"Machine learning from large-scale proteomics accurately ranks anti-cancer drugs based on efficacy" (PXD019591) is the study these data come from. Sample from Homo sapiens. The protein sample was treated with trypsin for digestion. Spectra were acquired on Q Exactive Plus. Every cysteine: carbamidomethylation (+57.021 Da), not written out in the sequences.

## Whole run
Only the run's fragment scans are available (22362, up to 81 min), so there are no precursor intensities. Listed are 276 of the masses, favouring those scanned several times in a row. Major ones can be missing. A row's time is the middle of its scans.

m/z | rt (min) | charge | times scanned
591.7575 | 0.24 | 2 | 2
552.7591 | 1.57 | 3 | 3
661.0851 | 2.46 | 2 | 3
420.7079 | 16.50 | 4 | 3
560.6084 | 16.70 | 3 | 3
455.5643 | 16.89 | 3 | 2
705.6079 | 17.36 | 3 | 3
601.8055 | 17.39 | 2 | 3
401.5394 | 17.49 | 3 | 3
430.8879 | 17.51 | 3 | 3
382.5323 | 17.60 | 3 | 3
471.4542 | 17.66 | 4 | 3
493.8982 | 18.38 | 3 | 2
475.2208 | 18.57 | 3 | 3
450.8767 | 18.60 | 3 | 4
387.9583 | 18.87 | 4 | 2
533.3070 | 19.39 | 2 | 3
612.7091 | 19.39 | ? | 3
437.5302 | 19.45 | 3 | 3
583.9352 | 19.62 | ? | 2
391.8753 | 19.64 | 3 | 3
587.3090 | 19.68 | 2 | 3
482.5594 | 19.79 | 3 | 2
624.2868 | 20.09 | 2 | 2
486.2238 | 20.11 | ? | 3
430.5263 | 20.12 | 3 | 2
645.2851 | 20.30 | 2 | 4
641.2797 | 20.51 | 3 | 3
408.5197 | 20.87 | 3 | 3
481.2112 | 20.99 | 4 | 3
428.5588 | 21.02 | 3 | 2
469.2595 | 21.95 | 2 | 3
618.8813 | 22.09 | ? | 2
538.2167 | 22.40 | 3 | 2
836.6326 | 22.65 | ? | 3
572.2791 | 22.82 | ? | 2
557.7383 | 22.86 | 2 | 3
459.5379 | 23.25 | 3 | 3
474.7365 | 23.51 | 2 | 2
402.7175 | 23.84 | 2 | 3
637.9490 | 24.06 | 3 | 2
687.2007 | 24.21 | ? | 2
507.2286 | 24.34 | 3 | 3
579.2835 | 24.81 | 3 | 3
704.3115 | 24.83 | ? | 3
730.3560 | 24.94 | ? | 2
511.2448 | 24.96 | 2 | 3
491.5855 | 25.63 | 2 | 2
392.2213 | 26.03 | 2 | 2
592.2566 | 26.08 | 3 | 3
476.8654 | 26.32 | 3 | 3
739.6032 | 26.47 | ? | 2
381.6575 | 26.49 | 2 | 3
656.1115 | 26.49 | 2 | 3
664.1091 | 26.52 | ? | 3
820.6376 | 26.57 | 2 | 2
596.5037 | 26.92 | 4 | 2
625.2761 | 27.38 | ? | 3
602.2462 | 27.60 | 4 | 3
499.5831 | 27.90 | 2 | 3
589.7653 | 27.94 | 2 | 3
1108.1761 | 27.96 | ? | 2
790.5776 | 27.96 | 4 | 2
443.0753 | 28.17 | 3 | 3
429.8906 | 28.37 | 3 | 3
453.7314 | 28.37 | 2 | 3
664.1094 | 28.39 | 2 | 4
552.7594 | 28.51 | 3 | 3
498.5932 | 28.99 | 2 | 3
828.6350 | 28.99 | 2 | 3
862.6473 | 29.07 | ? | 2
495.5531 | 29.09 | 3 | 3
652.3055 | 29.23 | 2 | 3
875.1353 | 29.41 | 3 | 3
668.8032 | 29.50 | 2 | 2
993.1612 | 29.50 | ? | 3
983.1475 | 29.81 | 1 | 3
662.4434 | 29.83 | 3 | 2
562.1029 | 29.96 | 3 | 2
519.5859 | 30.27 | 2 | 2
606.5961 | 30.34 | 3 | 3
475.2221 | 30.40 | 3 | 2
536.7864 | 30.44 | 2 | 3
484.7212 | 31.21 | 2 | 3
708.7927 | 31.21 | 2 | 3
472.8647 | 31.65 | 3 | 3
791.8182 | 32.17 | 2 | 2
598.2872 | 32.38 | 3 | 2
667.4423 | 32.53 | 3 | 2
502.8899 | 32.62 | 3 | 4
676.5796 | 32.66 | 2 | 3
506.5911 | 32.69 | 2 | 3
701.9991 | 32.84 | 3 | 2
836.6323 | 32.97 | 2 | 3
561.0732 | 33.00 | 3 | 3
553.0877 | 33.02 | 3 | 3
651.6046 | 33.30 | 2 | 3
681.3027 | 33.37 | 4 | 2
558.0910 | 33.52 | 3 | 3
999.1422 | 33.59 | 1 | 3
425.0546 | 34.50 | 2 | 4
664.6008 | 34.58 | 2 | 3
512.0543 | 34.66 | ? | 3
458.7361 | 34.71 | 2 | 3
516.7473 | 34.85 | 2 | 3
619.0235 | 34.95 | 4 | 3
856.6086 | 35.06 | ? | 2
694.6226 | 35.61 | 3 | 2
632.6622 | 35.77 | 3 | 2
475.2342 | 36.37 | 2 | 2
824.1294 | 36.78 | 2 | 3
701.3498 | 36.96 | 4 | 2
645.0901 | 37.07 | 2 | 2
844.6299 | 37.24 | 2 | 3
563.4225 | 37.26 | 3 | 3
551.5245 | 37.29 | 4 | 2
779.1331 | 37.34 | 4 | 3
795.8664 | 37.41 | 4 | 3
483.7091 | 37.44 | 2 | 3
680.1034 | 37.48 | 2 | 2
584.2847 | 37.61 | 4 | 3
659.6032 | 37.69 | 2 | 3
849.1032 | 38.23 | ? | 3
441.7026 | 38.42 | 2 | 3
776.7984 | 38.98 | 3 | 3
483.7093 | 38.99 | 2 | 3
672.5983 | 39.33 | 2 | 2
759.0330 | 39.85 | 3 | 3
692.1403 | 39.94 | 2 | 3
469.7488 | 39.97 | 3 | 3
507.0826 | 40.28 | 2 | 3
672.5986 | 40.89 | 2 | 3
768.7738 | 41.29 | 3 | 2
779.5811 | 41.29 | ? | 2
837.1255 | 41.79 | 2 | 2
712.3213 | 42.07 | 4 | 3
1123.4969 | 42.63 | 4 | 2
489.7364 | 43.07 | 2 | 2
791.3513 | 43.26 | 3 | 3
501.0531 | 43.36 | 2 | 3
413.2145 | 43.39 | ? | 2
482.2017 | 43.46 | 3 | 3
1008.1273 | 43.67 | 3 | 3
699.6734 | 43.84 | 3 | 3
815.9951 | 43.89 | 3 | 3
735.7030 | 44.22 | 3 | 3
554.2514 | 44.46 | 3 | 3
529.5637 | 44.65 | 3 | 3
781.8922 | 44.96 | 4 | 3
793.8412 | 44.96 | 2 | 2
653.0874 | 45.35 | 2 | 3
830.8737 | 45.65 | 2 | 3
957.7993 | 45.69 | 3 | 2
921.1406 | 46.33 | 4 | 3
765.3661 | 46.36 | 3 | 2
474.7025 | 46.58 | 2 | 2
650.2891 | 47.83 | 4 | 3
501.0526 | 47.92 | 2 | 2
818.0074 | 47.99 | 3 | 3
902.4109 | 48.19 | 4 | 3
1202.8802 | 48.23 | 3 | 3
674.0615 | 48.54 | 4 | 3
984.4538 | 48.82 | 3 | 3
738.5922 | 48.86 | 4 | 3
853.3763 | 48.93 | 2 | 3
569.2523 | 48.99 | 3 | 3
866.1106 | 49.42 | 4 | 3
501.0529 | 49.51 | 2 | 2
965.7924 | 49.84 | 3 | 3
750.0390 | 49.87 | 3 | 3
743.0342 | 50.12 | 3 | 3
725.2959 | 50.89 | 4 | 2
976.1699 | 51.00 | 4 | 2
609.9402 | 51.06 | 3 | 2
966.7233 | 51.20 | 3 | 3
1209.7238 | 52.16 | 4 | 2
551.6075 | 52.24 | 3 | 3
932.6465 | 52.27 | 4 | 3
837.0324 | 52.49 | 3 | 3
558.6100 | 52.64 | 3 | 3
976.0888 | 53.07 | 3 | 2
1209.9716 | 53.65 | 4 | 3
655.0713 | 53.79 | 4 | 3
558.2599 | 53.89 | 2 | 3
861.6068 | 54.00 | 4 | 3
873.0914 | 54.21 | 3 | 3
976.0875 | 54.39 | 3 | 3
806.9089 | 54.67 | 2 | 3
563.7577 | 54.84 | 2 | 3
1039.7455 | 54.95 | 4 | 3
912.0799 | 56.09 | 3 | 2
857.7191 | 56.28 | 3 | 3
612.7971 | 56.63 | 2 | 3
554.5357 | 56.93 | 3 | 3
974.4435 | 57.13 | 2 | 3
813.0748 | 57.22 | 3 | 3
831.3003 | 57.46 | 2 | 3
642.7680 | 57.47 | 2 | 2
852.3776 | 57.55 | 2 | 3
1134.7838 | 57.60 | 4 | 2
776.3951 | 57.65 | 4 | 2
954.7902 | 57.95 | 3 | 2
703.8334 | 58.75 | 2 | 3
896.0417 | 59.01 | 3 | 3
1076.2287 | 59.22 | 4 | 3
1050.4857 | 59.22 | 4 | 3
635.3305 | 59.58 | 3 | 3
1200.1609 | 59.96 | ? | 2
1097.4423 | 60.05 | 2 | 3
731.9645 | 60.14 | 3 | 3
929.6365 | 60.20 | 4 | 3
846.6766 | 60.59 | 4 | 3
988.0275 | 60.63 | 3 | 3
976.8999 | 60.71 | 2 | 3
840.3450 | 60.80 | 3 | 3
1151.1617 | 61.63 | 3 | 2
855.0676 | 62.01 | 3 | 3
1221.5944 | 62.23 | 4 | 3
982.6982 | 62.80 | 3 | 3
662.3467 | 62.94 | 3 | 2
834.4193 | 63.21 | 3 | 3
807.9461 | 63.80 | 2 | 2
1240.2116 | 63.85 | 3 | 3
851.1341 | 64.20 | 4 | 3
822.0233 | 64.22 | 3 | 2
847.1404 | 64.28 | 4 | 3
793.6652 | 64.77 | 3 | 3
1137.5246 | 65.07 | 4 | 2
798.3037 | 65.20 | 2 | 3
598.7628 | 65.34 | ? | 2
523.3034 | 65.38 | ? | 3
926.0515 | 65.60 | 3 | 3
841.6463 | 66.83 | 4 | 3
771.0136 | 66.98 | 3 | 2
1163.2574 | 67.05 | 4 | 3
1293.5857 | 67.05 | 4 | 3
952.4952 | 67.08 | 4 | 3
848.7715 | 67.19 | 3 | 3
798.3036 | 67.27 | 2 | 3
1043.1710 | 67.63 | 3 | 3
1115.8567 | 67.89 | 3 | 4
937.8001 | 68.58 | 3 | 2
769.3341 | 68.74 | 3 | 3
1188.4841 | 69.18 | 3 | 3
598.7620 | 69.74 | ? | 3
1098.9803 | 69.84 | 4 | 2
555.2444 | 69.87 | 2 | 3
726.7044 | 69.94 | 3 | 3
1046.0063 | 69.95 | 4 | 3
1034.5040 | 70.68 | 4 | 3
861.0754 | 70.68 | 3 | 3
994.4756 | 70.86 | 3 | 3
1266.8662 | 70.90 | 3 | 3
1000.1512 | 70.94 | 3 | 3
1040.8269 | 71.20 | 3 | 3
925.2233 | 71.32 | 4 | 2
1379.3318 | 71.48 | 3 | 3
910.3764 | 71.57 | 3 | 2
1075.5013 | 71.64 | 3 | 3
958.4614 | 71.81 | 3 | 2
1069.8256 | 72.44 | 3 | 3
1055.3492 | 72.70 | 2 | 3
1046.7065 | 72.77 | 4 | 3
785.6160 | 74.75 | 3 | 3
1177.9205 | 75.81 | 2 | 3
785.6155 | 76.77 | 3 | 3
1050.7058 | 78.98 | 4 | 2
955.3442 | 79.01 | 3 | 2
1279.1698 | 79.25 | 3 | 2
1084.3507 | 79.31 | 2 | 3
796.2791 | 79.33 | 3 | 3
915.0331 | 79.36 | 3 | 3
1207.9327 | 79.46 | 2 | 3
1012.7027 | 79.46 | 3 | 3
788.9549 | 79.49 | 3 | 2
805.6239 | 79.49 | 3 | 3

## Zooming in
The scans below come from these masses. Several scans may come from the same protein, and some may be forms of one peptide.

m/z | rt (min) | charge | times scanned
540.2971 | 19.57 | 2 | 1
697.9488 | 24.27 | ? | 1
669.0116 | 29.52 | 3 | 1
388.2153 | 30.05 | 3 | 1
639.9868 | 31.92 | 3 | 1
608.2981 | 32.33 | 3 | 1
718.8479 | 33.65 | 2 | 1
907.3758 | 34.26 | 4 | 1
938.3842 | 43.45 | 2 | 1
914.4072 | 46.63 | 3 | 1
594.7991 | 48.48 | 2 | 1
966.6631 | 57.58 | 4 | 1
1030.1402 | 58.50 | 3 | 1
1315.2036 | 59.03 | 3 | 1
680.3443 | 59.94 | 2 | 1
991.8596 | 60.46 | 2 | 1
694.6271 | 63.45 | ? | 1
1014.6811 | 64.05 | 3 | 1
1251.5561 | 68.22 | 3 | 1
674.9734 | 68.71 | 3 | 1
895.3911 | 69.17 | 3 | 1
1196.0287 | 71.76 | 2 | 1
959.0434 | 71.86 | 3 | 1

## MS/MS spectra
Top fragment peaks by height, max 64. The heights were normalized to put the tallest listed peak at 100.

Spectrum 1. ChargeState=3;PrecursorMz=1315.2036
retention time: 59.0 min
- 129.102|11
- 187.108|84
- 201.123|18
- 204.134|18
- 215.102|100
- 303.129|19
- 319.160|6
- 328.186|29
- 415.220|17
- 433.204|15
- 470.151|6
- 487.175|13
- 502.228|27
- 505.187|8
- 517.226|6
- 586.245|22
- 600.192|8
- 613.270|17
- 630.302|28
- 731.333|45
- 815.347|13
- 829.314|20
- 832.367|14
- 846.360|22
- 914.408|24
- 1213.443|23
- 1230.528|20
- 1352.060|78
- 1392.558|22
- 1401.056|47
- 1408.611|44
Assignments:
204.13: y2+ +GK
319.16: y3+ +D
433.20: y4+ +N
829.31: y7+ +TQS[Phospho]
215.10: b2+ +DV
328.19: b3+ +I
415.22: b4+ +S
630.30: b6+ +NT
832.37: b8+ +SD
129.10: y1-H2O+
502.23: y5-H3PO4+
731.33: y7-H3PO4+
846.36: y8-H3PO4+
1213.44: y11-H3PO4+
815.35: b8-NH3+
914.41: b9-NH3+
187.11: a2+
201.12: int. IS
303.13: int. SNT
Putative IDs: {"DVISNTSDVIGTCEAADVAQKVDEDS[Phospho]AEDTQS[Phospho]NDGK": "70%", "DVISNTSDVIGT[Phospho]CEAADVAQKVDEDSAEDTQS[Phospho]NDGK": "10%", "DVISNTSDVIGTCEAADVAQKVDEDS[Phospho]AEDT[Phospho]QSNDGK": "5%"}
Protein: STE20-like serine/threonine-protein kinase (SLK, Q9H2G2)

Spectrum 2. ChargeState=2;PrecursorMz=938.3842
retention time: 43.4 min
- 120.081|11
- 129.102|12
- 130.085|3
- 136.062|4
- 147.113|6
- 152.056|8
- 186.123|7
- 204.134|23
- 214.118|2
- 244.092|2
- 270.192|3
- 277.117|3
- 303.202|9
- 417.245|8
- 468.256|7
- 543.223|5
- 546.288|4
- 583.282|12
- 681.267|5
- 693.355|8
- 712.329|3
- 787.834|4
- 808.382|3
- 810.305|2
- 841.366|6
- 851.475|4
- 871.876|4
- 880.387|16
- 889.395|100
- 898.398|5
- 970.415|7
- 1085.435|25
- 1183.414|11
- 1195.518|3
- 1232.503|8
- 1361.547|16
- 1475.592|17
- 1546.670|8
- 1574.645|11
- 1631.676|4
Assignments:
147.11: y1+ +K
204.13: y2+ +G
303.20: y3+ +V
417.25: y4+ +N
546.29: y5+ +E
693.36: y6+ +F
808.38: y7+ +D
1195.52: y10+ +EEE
270.19: b2+ +RI
681.27: b5+ +ES[Phospho]D
810.31: b6+ +E
1183.41: b9+ +EED
129.10: y1-H2O+
130.09: y1-NH3+
186.12: y2-H2O+
468.26: b4-H3PO4+
583.28: b5-H3PO4+
712.33: b6-H3PO4+
841.37: b7-H3PO4+
970.42: b8-H3PO4+
1085.44: b9-H3PO4+
543.22: b9-H3PO4++
1232.50: b10-H3PO4+
1361.55: b11-H3PO4+
1475.59: b12-H3PO4+
1574.65: b13-H3PO4+
787.83: b13-H3PO4++
1631.68: b14-H3PO4+
889.40: p-H3PO4++
214.12: int. NV
244.09: int. EN
277.12: int. FE
120.08: imm F
Putative IDs: {"RIES[Phospho]DEEEDFENVGK": "99%"}
Protein: Remodeling and spacing factor 1 (RSF1, Q96T23)

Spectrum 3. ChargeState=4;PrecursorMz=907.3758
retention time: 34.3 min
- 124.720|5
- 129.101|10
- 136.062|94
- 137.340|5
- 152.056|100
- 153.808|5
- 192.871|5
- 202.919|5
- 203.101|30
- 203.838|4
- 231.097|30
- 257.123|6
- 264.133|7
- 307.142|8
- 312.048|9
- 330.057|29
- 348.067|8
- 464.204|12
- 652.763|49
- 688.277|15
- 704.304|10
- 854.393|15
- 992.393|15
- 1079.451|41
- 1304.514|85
Assignments:
307.14: y2+ +CK
1304.51: y10+
652.76: y10++
688.28: y11++ +A
1079.45: y18++
231.10: b2+ +TE
129.10: y1-H2O+
464.20: b9-H3PO4++
203.10: a2+
257.12: int. QQ
Putative IDs: {"TEESKADS[Phospho]PPPSYPTQQAEQAPNTCECHVCK": "50%", "TEES[Phospho]KADSPPPSYPTQQAEQAPNTCECHVCK": "10%"}
Protein: Protein FAM193A (FAM193A, P78312), if the peptide is right

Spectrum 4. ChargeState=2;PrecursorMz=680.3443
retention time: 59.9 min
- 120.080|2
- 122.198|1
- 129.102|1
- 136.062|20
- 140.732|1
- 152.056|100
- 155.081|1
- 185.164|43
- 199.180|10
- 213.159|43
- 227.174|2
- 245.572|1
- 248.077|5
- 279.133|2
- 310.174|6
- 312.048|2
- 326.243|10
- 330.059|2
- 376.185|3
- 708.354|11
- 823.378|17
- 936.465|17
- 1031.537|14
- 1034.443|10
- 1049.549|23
Assignments:
310.17: y2+ +YK
1034.44: y8+
213.16: b2+ +IV
326.24: b3+ +L
129.10: y1-H2O+
708.35: y6-H3PO4+
823.38: y7-H3PO4+
936.47: y8-H3PO4+
1049.55: y9-H3PO4+
185.16: a2+
199.18: int. LL-CO
227.17: int. LL
Putative IDs: {"IVLLDS[Phospho]SLEYK": "55%", "IVLLDSS[Phospho]LEYK": "45%"}
Protein: T-complex protein 1 subunit gamma (CCT3, P49368)

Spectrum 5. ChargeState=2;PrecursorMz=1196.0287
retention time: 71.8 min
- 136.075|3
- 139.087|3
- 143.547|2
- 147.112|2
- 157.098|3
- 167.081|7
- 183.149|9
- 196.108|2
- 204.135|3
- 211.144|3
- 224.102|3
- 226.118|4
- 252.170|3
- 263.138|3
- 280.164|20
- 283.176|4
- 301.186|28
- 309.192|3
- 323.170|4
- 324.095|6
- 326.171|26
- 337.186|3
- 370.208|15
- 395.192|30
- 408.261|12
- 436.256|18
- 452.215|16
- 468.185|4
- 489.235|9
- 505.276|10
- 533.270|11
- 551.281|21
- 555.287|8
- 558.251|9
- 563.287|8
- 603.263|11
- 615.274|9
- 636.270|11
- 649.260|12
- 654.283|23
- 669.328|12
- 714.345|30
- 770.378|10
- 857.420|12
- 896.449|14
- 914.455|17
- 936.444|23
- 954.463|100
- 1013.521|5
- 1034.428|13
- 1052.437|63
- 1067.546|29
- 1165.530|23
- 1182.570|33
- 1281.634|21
Assignments:
147.11: y1+ +K
204.14: y2+ +G
301.19: y3+ +P
468.19: y4+ +S[Phospho]
1052.44: y10+
1165.53: y11+ +L
157.10: b2+ +VG
324.10: b3+ +S[Phospho]
649.26: b6+ +PLD
283.18: y3-H2O+
370.21: y4-H3PO4+
555.29: y6-H3PO4+
669.33: y7-H3PO4+
770.38: y8-H3PO4+
857.42: y9-H3PO4+
954.46: y10-H3PO4+
1034.43: y10-H2O+
1067.55: y11-H3PO4+
1182.57: y12-H3PO4+
1281.63: y13-H3PO4+
139.09: b2-H2O+
226.12: b3-H3PO4+
323.17: b4-H3PO4+
436.26: b5-H3PO4+
551.28: b6-H3PO4+
714.35: b7-H3PO4+
914.46: b9-H3PO4+
1013.52: b10-H3PO4+
183.15: int. PL-CO
211.14: int. PL
326.17: int. PLD
489.24: int. PLDY
136.08: imm Y
Putative IDs: {"VGS[Phospho]PLDYSLVDLPSTNGQS[Phospho]PGK": "99%"}
Protein: Remodeling and spacing factor 1 (RSF1, Q96T23)

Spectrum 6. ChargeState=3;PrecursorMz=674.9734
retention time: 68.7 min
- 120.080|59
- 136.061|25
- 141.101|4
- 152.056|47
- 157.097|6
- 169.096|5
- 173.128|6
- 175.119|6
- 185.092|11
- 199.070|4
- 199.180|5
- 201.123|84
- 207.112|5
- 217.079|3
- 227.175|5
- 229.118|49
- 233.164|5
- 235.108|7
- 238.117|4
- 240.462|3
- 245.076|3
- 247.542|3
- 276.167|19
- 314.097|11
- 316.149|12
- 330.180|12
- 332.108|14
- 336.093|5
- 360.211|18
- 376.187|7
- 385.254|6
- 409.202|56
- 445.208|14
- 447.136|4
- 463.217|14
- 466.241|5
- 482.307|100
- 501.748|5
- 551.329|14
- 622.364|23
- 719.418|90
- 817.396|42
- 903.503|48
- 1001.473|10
Assignments:
175.12: y1+ +R
385.25: y3+ +PL
482.31: y4+ +P
817.40: y7+ +PAS[Phospho]
409.20: y7++
1001.47: y9+ +PS
229.12: b2+ +DL
376.19: b3+ +F
463.22: b4+ +S
551.33: y5-H3PO4+
276.17: y5-H3PO4++
316.15: y5-H2O++
622.36: y6-H3PO4+
719.42: y7-H3PO4+
360.21: y7-H3PO4++
903.50: y9-H3PO4+
445.21: b4-H2O+
201.12: a2+
141.10: int. PA-CO
157.10: int. PS-CO
169.10: int. PA
185.09: int. PS
199.07: int. SE-H2O
207.11: int. FS-CO
217.08: int. SE
235.11: int. FS
245.08: int. ED
314.10: int. DSE-H2O
332.11: int. DSE
336.09: int. PAS[Phospho]
447.14: int. DSED
120.08: imm F
Putative IDs: {"DLFSLDSEDPSPAS[Phospho]PPLR": "99%"}
Protein: PAXIP1-associated glutamate-rich protein 1 (PAGR1, Q9BTK6)

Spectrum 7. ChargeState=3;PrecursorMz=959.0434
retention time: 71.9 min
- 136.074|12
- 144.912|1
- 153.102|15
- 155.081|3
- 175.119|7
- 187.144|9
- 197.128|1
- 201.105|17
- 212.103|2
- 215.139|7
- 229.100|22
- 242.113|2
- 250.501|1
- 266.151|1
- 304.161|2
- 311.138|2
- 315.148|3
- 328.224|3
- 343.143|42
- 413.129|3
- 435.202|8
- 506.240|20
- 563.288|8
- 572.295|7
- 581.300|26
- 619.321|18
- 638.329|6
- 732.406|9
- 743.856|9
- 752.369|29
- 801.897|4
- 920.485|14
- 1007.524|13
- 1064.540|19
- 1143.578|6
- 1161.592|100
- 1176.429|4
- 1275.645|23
Assignments:
175.12: y1+ +R
304.16: y2+ +E
435.20: y3+ +M
506.24: y4+ +A
619.32: y5+ +L
732.41: y6+ +L
920.49: y8+ +ST
1007.52: y9+ +S
1064.54: y10+ +G
1161.59: y11+ +P
581.30: y11++
1275.65: y12+ +N
752.37: y14++ +PM
801.90: y15++ +V
1143.58: y11-H2O+
572.30: y11-H2O++
743.86: y14-NH3++
155.08: int. PG
187.14: int. TL-CO
197.13: int. VP
201.11: int. PM-CO
212.10: int. NP
215.14: int. TL
229.10: int. PM
242.11: int. PGS
328.22: int. TLL
343.14: int. PMN
136.07: imm Y
Putative IDs: {"SDS[Phospho]TNS[Phospho]EDNYVPMNPGSSTLLAMER": "25%", "S[Phospho]DSTNS[Phospho]EDNYVPMNPGSSTLLAMER": "10%", "SDST[Phospho]NS[Phospho]EDNYVPMNPGSSTLLAMER": "10%", "SDS[Phospho]T[Phospho]NSEDNYVPMNPGSSTLLAMER": "10%"}
Protein: GRB2-associated-binding protein 2 (GAB2, Q9UQC2), if the peptide is right

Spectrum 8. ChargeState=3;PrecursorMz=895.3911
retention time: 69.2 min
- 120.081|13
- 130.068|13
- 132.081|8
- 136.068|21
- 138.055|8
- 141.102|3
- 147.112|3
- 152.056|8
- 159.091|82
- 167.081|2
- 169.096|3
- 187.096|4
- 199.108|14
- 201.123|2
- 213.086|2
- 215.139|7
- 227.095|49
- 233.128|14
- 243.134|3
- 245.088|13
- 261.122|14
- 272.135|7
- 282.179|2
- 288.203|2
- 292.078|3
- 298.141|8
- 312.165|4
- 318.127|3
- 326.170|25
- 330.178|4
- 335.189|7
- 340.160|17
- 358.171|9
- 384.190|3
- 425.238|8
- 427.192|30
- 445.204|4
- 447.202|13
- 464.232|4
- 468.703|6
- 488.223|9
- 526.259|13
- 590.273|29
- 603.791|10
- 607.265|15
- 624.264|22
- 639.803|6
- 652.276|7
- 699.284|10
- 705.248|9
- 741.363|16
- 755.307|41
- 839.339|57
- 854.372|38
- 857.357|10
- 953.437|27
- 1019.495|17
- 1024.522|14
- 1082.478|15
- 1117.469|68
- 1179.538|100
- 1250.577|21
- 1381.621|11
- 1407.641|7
Assignments:
147.11: y1+ +K
335.19: y3+ +TS
464.23: y4+ +E
624.26: y5+ +C
755.31: y6+ +M
854.37: y7+ +V
953.44: y8+ +V
1082.48: y9+ +E
1179.54: y10+ +P
590.27: y10++
1250.58: y11+ +A
1381.62: y12+ +M
272.14: b2+ +RD
699.28: b5+ +S[Phospho]FI
857.36: b7+ +GT
1117.47: b9+ +PY
652.28: b10++ +W
159.09: y3-H2O++
447.20: y4-NH3+
488.22: b4-H3PO4+
839.34: b7-H2O+
468.70: b8-H2O++
1019.50: b9-H3PO4+
1407.64: b12-H3PO4+
141.10: int. AP-CO
169.10: int. AP
199.11: int. TP
233.13: int. PY-CO
261.12: int. PY
292.08: int. MC
298.14: int. APE
318.13: int. WM
326.17: int. PEV
425.24: int. PEVV
120.08: imm F
Putative IDs: {"RDS[Phospho]FIGTPYWMAPEVVMCETSK": "98%"}
Protein: STE20-like serine/threonine-protein kinase (SLK, Q9H2G2)

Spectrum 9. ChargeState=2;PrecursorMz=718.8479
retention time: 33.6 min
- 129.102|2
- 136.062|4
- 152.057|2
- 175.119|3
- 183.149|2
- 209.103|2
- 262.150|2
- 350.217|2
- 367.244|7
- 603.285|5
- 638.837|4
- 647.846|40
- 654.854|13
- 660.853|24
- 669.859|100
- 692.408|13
Assignments:
175.12: y1+ +R
262.15: y2+ +S
367.24: b3+ +PLR
692.41: b6+ +PLD
350.22: b3-NH3+
183.15: a2+
669.86: p-H3PO4++
Putative IDs: {"PLRPLDTS[Phospho]QSSR": "35%", "PLRPLDTSQS[Phospho]SR": "25%", "PLRPLDT[Phospho]SQSSR": "20%"}
Protein: E3 ubiquitin-protein ligase CBL (CBL, P22681), if the peptide is right

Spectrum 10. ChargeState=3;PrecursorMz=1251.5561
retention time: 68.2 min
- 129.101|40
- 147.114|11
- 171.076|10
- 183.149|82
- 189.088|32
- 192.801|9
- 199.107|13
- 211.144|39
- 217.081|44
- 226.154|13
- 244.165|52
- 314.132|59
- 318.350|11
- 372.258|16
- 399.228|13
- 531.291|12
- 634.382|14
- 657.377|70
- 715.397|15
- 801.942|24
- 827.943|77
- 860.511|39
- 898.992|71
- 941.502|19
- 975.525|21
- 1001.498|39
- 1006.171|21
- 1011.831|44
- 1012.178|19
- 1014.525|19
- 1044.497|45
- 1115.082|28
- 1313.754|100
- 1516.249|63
Assignments:
147.11: y1+ +K
244.17: y2+ +P
372.26: y3+ +K
860.51: y8+
975.53: y9+ +D
1313.75: y12+ +PIK
657.38: y12++
827.94: y15++ +PED
217.08: b2+ +SE
314.13: b3+ +P
129.10: y1-H2O+
226.15: y2-H2O+
189.09: a2+
183.15: int. PL-CO
199.11: int. PT
211.14: int. PL
Putative IDs: {"SEPLPTFNQFS[Phospho]PIS[Phospho]S[Phospho]PEPEDPIKDNGFGIKPK": "50%", "SEPLPT[Phospho]FNQFS[Phospho]PISS[Phospho]PEPEDPIKDNGFGIKPK": "20%", "SEPLPT[Phospho]FNQFS[Phospho]PIS[Phospho]SPEPEDPIKDNGFGIKPK": "10%", "SEPLPT[Phospho]FNQFSPIS[Phospho]S[Phospho]PEPEDPIKDNGFGIKPK": "10%"}
Protein: Zinc finger protein 592 (ZNF592, Q92610)

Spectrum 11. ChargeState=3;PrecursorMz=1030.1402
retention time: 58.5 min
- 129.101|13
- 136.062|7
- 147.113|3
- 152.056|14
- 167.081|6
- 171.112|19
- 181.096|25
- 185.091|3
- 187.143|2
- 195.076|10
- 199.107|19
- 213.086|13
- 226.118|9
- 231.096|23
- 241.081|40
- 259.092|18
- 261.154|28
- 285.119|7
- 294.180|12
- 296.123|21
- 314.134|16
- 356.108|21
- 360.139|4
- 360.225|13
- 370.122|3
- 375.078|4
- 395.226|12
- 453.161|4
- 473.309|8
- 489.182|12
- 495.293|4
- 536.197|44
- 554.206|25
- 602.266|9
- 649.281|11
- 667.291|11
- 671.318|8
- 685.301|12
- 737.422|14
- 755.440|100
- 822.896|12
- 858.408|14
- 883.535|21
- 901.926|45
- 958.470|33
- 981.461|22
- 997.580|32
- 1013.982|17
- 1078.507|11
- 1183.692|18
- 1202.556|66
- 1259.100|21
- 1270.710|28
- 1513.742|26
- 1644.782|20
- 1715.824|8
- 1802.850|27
Assignments:
147.11: y1+ +K
261.15: y2+ +N
360.23: y3+ +V
473.31: y4+ +L
755.44: y7+ +PGQ
883.54: y8+ +K
997.58: y9+ +N
1270.71: y12+ +SSV
1513.74: y13+ +Y[Phospho]
1644.78: y14+ +M
822.90: y14++
1715.82: y15+ +A
858.41: y15++
1802.85: y16+ +S
901.93: y16++
958.47: y17++ +I
1202.56: y21++
1259.10: y22++ +L
259.09: b2+ +EE
685.30: b6+
129.10: y1-H2O+
1013.98: y18-H2O++
1078.51: y19-H2O++
241.08: b2-H2O+
356.11: b3-H2O+
453.16: b4-H2O+
554.21: b5-H2O+
667.29: b6-H2O+
231.10: a2+
171.11: int. PT-CO
181.10: int. PT-H2O
185.09: int. DP-CO
199.11: int. PT
213.09: int. DP
296.12: int. DPT-H2O
314.13: int. DPT
360.14: int. TEE
375.08: int. MY[Phospho]
489.18: int. TEEE
495.29: int. PGQLV
Putative IDs: {"EEDPTLTEEEISAMY[Phospho]SSVNKPGQLVNK": "99%"}
Protein: Phosphoprotein associated with glycosphingolipid-enriched microdomains 1 (PAG1, Q9NWQ8)

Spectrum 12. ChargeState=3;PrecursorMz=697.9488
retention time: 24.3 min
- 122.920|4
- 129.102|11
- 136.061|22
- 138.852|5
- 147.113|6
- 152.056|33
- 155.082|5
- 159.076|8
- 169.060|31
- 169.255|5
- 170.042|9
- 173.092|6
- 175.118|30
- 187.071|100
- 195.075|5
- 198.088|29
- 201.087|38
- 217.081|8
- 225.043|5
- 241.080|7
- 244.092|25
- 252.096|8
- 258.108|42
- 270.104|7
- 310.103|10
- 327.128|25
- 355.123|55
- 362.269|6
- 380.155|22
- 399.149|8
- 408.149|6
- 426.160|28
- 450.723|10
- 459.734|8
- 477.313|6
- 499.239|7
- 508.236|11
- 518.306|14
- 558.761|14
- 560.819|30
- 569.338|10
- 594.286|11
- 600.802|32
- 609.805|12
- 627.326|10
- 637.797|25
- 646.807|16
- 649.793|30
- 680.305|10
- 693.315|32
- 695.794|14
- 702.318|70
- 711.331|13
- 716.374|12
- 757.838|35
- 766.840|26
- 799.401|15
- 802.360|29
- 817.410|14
Assignments:
175.12: y1+ +R
518.31: y4+ +TNK
695.79: y12++
187.07: b2+ +EG
244.09: b3+ +G
716.37: y6-H3PO4+
817.41: y7-H3PO4+
459.73: y8-H3PO4++
646.81: y12-H3PO4++
711.33: y13-H3PO4++
169.06: b2-H2O+
355.12: b4-H2O+
426.16: b5-H2O+
159.08: a2+
258.11: int. GEA
Putative IDs: {"EGGEAEESATDTTS[Phospho]ETNKR": "80%", "EGGEAEESATDTT[Phospho]SETNKR": "10%"}
Protein: Phosphoprotein associated with glycosphingolipid-enriched microdomains 1 (PAG1, Q9NWQ8)

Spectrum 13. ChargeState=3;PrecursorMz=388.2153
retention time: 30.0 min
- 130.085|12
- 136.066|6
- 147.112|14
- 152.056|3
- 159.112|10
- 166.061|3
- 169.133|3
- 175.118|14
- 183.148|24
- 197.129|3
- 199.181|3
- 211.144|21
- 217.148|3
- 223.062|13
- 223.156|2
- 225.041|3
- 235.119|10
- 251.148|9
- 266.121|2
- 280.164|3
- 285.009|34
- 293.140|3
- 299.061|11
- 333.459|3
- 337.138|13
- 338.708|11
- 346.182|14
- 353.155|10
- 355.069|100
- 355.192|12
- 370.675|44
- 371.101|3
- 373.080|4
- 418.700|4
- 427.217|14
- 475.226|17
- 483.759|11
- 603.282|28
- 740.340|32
Assignments:
175.12: y1+ +R
346.18: y3+ +GN
475.23: y4+ +E
603.28: y5+ +Q
740.34: y6+ +H
370.68: y6++
427.22: y7++ +I
483.76: y8++ +L
355.19: y9+++ +P
197.13: b2+ +VP
293.14: y5-H2O++
418.70: y7-NH3++
169.13: a2+
Putative IDs: {"VPLIHQEGNR": "99%"}
Protein: AH receptor-interacting protein (AIP, O00170)

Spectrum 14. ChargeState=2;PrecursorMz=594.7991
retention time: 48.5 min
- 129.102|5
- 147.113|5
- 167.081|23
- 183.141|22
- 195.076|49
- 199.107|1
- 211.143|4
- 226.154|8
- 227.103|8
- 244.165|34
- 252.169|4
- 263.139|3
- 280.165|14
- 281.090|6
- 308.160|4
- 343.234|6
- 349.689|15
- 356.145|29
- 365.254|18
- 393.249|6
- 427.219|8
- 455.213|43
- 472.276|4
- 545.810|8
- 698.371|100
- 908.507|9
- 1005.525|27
Assignments:
147.11: y1+ +K
244.17: y2+ +P
343.23: y3+ +V
472.28: y4+ +E
698.37: y6+ +PE
349.69: y6++
908.51: y8+ +PI
281.09: b2+ +LS[Phospho]
129.10: y1-H2O+
226.15: y2-H2O+
280.17: b3-H3PO4+
393.25: b4-H3PO4+
545.81: p-H3PO4++
199.11: int. PE-CO
211.14: int. PI
227.10: int. PE
356.15: int. PEE
455.21: int. PEEV
Putative IDs: {"LS[Phospho]PIPEEVPK": "99%"}
Protein: Remodeling and spacing factor 1 (RSF1, Q96T23)

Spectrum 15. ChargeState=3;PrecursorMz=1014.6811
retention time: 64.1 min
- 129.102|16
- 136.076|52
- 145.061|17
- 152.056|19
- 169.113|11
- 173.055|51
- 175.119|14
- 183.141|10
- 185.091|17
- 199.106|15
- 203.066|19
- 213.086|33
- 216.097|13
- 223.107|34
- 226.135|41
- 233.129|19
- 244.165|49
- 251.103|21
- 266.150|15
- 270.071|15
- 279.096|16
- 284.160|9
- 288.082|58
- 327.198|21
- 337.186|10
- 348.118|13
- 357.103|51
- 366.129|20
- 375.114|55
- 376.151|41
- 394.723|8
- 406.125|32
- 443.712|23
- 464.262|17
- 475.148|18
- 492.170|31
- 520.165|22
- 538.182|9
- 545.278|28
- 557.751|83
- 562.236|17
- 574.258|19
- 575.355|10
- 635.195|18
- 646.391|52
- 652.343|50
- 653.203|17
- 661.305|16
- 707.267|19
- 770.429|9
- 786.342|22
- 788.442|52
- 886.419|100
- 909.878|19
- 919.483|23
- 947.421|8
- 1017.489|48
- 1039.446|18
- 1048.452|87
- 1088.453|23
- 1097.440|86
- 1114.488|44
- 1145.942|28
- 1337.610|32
Assignments:
244.17: y2+ +PK
562.24: y4+ +HT[Phospho]
661.31: y5+ +V
886.42: y7+ +PQ
443.71: y7++
173.06: b2+ +DG
288.08: b3+ +D
375.11: b4+ +S
538.18: b5+ +Y
653.20: b6+ +D
129.10: y1-H2O+
327.20: y3-H3PO4+
464.26: y4-H3PO4+
788.44: y7-H3PO4+
394.72: y7-H3PO4++
919.48: y8-H3PO4+
270.07: b3-H2O+
357.10: b4-H2O+
520.17: b5-H2O+
635.20: b6-H2O+
145.06: a2+
348.12: int. DSY-H2O
366.13: int. DSY
376.15: int. YDP
136.08: imm Y
Putative IDs: {"DGDSYDPY[Phospho]DFS[Phospho]DTEEEMPQVHT[Phospho]PK": "35%", "DGDSYDPYDFS[Phospho]DT[Phospho]EEEMPQVHT[Phospho]PK": "25%", "DGDSYDPY[Phospho]DFSDT[Phospho]EEEMPQVHT[Phospho]PK": "25%"}
Protein: DNA replication licensing factor MCM3 (MCM3, P25205)

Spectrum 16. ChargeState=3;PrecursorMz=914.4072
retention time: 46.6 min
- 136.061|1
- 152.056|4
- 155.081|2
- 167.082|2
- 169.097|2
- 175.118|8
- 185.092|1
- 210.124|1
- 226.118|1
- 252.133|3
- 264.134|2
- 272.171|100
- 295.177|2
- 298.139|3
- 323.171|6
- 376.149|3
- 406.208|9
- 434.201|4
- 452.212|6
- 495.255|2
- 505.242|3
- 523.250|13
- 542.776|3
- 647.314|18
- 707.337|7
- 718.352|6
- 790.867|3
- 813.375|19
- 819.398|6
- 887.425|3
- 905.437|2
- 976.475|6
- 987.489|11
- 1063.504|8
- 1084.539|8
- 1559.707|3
Assignments:
175.12: y1+ +R
272.17: y2+ +P
647.31: y5+ +PYD
718.35: y6+ +A
819.40: y7+ +T
987.49: y9+ +PA
1084.54: y10+ +P
542.78: y10++
155.08: b2+ +PG
252.13: b3+ +P
323.17: b4+ +A
452.21: b5+ +E
523.25: b6+ +A
707.34: b8+ +PS
905.44: b10+ +PT
976.48: b11+ +A
1063.50: b12+ +S
790.87: y16-H3PO4++
434.20: b5-H2O+
505.24: b6-H2O+
887.43: b10-H2O+
1559.71: b18-H3PO4+
295.18: a4+
495.26: a6+
167.08: int. PS-H2O
169.10: int. PA
185.09: int. PS
226.12: int. GPA
298.14: int. PAE
376.15: int. PYD
Putative IDs: {"PGPAEAPSPTASPSGDAS[Phospho]PPATAPYDPR": "80%", "PGPAEAPSPTASPS[Phospho]GDASPPATAPYDPR": "15%"}
Protein: Zinc finger CCCH domain-containing protein 4 (ZC3H4, Q9UPT8)

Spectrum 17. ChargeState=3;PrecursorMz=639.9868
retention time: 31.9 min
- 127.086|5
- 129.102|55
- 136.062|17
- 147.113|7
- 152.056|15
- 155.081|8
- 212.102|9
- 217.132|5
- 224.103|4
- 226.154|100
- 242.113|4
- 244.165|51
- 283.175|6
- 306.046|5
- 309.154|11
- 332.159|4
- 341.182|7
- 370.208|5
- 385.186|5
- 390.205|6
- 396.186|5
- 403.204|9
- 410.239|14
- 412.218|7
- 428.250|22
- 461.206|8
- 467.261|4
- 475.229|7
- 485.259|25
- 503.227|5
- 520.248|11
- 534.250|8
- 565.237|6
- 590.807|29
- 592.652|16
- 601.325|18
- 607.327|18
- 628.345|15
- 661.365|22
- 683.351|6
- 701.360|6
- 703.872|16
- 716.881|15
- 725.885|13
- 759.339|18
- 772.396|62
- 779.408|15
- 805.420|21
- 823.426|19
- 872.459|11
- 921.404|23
Assignments:
147.11: y1+ +K
244.17: y2+ +P
428.25: y4+ +PS
921.40: y8+
461.21: y8++
242.11: b3+ +SGP
370.21: b4+ +K
467.26: b5+ +P
701.36: b7+ +FS
772.40: b8+ +A
129.10: y1-H2O+
226.15: y2-H2O+
410.24: y4-H2O+
823.43: y8-H3PO4+
412.22: y8-H3PO4++
725.89: y14-H3PO4++
224.10: b3-H2O+
683.35: b7-H2O+
607.33: p-H3PO4+++
283.18: int. GPK
332.16: int. PFS
628.35: int. PKPFSA
Putative IDs: {"SGPKPFSAPKPQTS[Phospho]PSPK": "75%", "SGPKPFSAPKPQTSPS[Phospho]PK": "15%", "SGPKPFSAPKPQT[Phospho]SPSPK": "10%"}
Protein: Adenylyl cyclase-associated protein 1 (CAP1, Q01518)

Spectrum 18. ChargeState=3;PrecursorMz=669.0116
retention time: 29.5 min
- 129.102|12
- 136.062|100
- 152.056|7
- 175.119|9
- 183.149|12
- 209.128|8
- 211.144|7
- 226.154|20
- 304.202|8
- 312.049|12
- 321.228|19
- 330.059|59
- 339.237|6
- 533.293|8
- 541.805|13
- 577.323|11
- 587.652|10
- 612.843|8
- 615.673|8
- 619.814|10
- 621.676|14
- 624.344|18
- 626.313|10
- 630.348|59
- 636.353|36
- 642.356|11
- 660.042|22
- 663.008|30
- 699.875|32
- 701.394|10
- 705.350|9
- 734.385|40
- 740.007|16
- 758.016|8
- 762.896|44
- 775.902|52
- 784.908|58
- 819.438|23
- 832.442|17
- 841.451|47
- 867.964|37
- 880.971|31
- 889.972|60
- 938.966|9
Assignments:
175.12: y1+ +R
701.39: y6+
541.81: y9++ +PQR
577.32: y10++ +A
612.84: y11++ +A
699.88: y13++ +SS
938.97: y17++
626.31: y17+++
226.15: b2+ +KP
339.24: b3+ +L
533.29: y9-NH3++
734.39: y14-H3PO4++
784.91: y15-H3PO4++
841.45: y16-H3PO4++
889.97: y17-H3PO4++
209.13: b2-NH3+
321.23: b3-H2O+
636.35: p-H3PO4+++
663.01: p-H2O+++
183.15: int. PL-CO
211.14: int. PL
Putative IDs: {"KPLTS[Phospho]SSAAPQRPISTQR": "90%"}
Protein: Microtubule-associated protein RP/EB family member 1 (MAPRE1, Q15691)

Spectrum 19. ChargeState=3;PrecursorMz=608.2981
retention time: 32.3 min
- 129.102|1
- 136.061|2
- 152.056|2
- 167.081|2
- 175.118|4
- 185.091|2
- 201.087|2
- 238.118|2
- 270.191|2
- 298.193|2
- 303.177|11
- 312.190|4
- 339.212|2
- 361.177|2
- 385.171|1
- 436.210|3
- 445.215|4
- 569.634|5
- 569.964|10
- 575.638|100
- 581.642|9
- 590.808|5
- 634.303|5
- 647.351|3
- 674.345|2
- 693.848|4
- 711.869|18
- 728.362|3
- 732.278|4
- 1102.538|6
Assignments:
175.12: y1+ +R
303.18: y2+ +Q
674.35: y5+ +ELE
1102.54: y9+
693.85: y11++ +QR
270.19: b2+ +RL
361.18: b5++ +S[Phospho]QR
728.36: y12-H3PO4++
339.21: b3-H3PO4+
312.19: b5-H3PO4++
590.81: b10-H3PO4++
647.35: b11-H3PO4++
711.87: b12-H3PO4++
575.64: p-H3PO4+++
Putative IDs: {"RLS[Phospho]QRPTTEELEQR": "99%"}
Protein: Phosphatase and actin regulator 2 (PHACTR2, O75167)

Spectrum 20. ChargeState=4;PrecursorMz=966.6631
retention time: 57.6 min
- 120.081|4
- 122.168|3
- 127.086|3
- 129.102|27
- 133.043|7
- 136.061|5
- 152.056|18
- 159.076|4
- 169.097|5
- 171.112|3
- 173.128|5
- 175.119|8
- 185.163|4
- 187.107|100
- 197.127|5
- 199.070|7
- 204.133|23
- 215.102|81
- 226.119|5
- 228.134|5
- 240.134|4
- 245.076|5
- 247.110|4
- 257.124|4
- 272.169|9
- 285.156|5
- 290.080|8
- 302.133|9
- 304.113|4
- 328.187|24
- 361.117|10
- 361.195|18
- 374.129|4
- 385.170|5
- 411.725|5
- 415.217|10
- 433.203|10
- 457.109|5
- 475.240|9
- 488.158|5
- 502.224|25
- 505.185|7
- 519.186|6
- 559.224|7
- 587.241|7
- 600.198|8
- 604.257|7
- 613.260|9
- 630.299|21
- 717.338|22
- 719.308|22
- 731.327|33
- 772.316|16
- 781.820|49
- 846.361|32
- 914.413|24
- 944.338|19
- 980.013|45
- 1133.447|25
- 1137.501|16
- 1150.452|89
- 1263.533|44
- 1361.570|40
Assignments:
204.13: y2+ +GK
433.20: y4+ +ND
600.20: y5+ +S[Phospho]
944.34: y8+ +DTQ
215.10: b2+ +DV
328.19: b3+ +I
415.22: b4+ +S
717.34: b7+ +NTS
129.10: y1-H2O+
302.13: y3-NH3+
502.22: y5-H3PO4+
731.33: y7-H3PO4+
846.36: y8-H3PO4+
1361.57: y26-H3PO4++
914.41: b9-NH3+
187.11: a2+
159.08: int. GT
171.11: int. IG
245.08: int. DE
290.08: int. CE
304.11: int. TSD
361.12: int. CEA
133.04: imm C(cam)
Putative IDs: {"DVISNTSDVIGTCEAADVAQKVDEDSAEDTQS[Phospho]NDGK": "90%"}
Protein: STE20-like serine/threonine-protein kinase (SLK, Q9H2G2)

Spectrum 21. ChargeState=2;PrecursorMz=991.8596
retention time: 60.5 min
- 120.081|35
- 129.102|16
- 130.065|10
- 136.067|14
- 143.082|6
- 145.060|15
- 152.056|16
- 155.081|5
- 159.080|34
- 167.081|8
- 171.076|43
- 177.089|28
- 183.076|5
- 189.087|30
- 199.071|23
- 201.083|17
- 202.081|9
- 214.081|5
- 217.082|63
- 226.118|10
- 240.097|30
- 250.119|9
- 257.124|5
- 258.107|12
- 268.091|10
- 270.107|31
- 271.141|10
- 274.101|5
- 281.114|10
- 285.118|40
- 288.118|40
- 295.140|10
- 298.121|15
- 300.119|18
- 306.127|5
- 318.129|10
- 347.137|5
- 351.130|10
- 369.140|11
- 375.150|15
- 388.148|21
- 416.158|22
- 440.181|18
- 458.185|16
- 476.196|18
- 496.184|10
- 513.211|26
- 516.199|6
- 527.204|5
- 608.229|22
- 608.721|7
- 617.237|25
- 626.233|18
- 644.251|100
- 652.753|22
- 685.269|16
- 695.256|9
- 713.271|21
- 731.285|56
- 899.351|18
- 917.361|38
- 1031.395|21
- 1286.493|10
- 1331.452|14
Assignments:
177.09: y2+ +AS
306.13: y3+ +E
145.06: b2+ +SG
347.14: b4+ +AM
1331.45: b12+
288.12: y3-H2O+
375.15: y4-H2O+
476.20: y5-H2O+
416.16: b5-H3PO4+
513.21: b6-H3PO4+
644.25: b7-H3PO4+
731.29: b8-H3PO4+
917.36: b9-H3PO4+
1031.40: b10-H3PO4+
274.10: int. SDA
300.12: int. TSE-H2O
318.13: int. TSE
388.15: int. NSDA
Putative IDs: {"SGAMS[Phospho]PMSWNSDASTSEAS": "85%", "SGAMSPMS[Phospho]WNSDASTSEAS": "10%"}
Protein: FAS-associated death domain protein (FADD, Q13158)

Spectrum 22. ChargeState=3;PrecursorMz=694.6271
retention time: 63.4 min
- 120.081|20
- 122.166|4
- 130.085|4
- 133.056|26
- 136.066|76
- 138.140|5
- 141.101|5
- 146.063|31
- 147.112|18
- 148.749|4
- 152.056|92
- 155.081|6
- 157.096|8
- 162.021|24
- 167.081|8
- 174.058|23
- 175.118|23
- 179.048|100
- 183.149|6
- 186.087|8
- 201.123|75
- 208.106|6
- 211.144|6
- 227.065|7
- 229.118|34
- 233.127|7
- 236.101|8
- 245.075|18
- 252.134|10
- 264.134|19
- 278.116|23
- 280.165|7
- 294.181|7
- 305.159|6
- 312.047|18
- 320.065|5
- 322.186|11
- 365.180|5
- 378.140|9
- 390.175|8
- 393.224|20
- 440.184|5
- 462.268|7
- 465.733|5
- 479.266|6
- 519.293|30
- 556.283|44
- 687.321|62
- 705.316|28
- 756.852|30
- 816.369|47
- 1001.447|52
Assignments:
175.12: y1+ +R
322.19: y2+ +F
393.22: y3+ +A
556.28: y4+ +Y
687.32: y5+ +M
816.37: y6+ +E
1001.45: y8+ +GQ
756.85: y13++
229.12: b2+ +DL
305.16: y2-NH3+
201.12: a2+
252.13: int. PPG
120.08: imm F
Putative IDs: {"DLSSS[Phospho]PPGPYGQEMYAFR": "70%", "DLS[Phospho]SSPPGPYGQEMYAFR": "15%", "DLSS[Phospho]SPPGPYGQEMYAFR": "15%"}
Protein: 5'-AMP-activated protein kinase subunit beta-2 (PRKAB2, O43741)

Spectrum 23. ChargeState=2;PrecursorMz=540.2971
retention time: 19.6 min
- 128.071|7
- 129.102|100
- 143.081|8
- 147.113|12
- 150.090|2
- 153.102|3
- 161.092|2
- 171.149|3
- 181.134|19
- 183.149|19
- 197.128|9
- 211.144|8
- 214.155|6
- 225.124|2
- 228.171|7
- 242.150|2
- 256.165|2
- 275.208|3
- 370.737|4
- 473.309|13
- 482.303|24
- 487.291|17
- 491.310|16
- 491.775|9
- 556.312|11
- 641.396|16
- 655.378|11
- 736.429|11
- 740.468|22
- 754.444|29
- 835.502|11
Assignments: none
Putative IDs: unknown

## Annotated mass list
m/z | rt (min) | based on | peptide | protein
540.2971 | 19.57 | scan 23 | no label | -
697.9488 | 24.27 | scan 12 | EGGEAEESATDTTS[Phospho]ETNKR (site uncertain) | PAG1
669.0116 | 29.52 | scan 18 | KPLTS[Phospho]SSAAPQRPISTQR | MAPRE1
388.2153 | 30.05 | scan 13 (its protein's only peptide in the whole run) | VPLIHQEGNR | AIP (rests on one peptide)
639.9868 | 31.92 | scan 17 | SGPKPFSAPKPQTS[Phospho]PSPK (site uncertain) | CAP1
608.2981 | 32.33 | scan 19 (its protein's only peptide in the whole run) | RLS[Phospho]QRPTTEELEQR | PHACTR2 (rests on one peptide)
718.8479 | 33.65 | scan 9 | PLRPLDTS[Phospho]QSSR (only a guess) | CBL, if the peptide is right
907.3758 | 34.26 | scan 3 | TEESKADS[Phospho]PPPSYPTQQAEQAPNTCECHVCK (only a guess) | FAM193A, if the peptide is right
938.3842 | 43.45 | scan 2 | RIES[Phospho]DEEEDFENVGK | RSF1
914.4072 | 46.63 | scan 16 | PGPAEAPSPTASPSGDAS[Phospho]PPATAPYDPR (site uncertain) | ZC3H4
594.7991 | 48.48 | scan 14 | LS[Phospho]PIPEEVPK | RSF1
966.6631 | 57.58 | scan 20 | DVISNTSDVIGTCEAADVAQKVDEDSAEDTQS[Phospho]NDGK | SLK
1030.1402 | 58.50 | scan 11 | EEDPTLTEEEISAMY[Phospho]SSVNKPGQLVNK | PAG1
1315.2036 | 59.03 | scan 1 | DVISNTSDVIGTCEAADVAQKVDEDS[Phospho]AEDTQS[Phospho]NDGK (site uncertain) | SLK
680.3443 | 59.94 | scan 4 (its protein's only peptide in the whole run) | IVLLDS[Phospho]SLEYK (site uncertain) | CCT3 (rests on one peptide)
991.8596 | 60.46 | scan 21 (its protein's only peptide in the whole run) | SGAMS[Phospho]PMSWNSDASTSEAS (site uncertain) | FADD (rests on one peptide)
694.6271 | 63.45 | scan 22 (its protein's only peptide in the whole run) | DLSSS[Phospho]PPGPYGQEMYAFR (site uncertain) | PRKAB2 (rests on one peptide)
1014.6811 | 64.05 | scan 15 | DGDSYDPY[Phospho]DFS[Phospho]DTEEEMPQVHT[Phospho]PK (site uncertain) | MCM3
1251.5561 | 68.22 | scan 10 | SEPLPTFNQFS[Phospho]PIS[Phospho]S[Phospho]PEPEDPIKDNGFGIKPK (site uncertain) | ZNF592
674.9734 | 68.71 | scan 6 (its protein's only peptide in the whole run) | DLFSLDSEDPSPAS[Phospho]PPLR | PAGR1 (rests on one peptide)
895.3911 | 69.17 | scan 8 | RDS[Phospho]FIGTPYWMAPEVVMCETSK | SLK
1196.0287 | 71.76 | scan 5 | VGS[Phospho]PLDYSLVDLPSTNGQS[Phospho]PGK | RSF1
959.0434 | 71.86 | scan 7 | SDS[Phospho]TNS[Phospho]EDNYVPMNPGSSTLLAMER (only a guess) | GAB2, if the peptide is right

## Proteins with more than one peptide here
- Scans 1, 8 and 20: 2 peptides of STE20-like serine/threonine-protein kinase (SLK, Q9H2G2). These scans cover residues 187-208 and 540-575 of its 1235 residues.
- Scans 2, 5 and 14: 3 peptides of Remodeling and spacing factor 1 (RSF1, Q96T23). These scans cover residues 603-612 and 1342-1378 of its 1441 residues.
- Scans 11 and 12: 2 peptides of Phosphoprotein associated with glycosphingolipid-enriched microdomains 1 (PAG1, Q9NWQ8). These scans cover residues 275-293 and 303-329 of its 432 residues.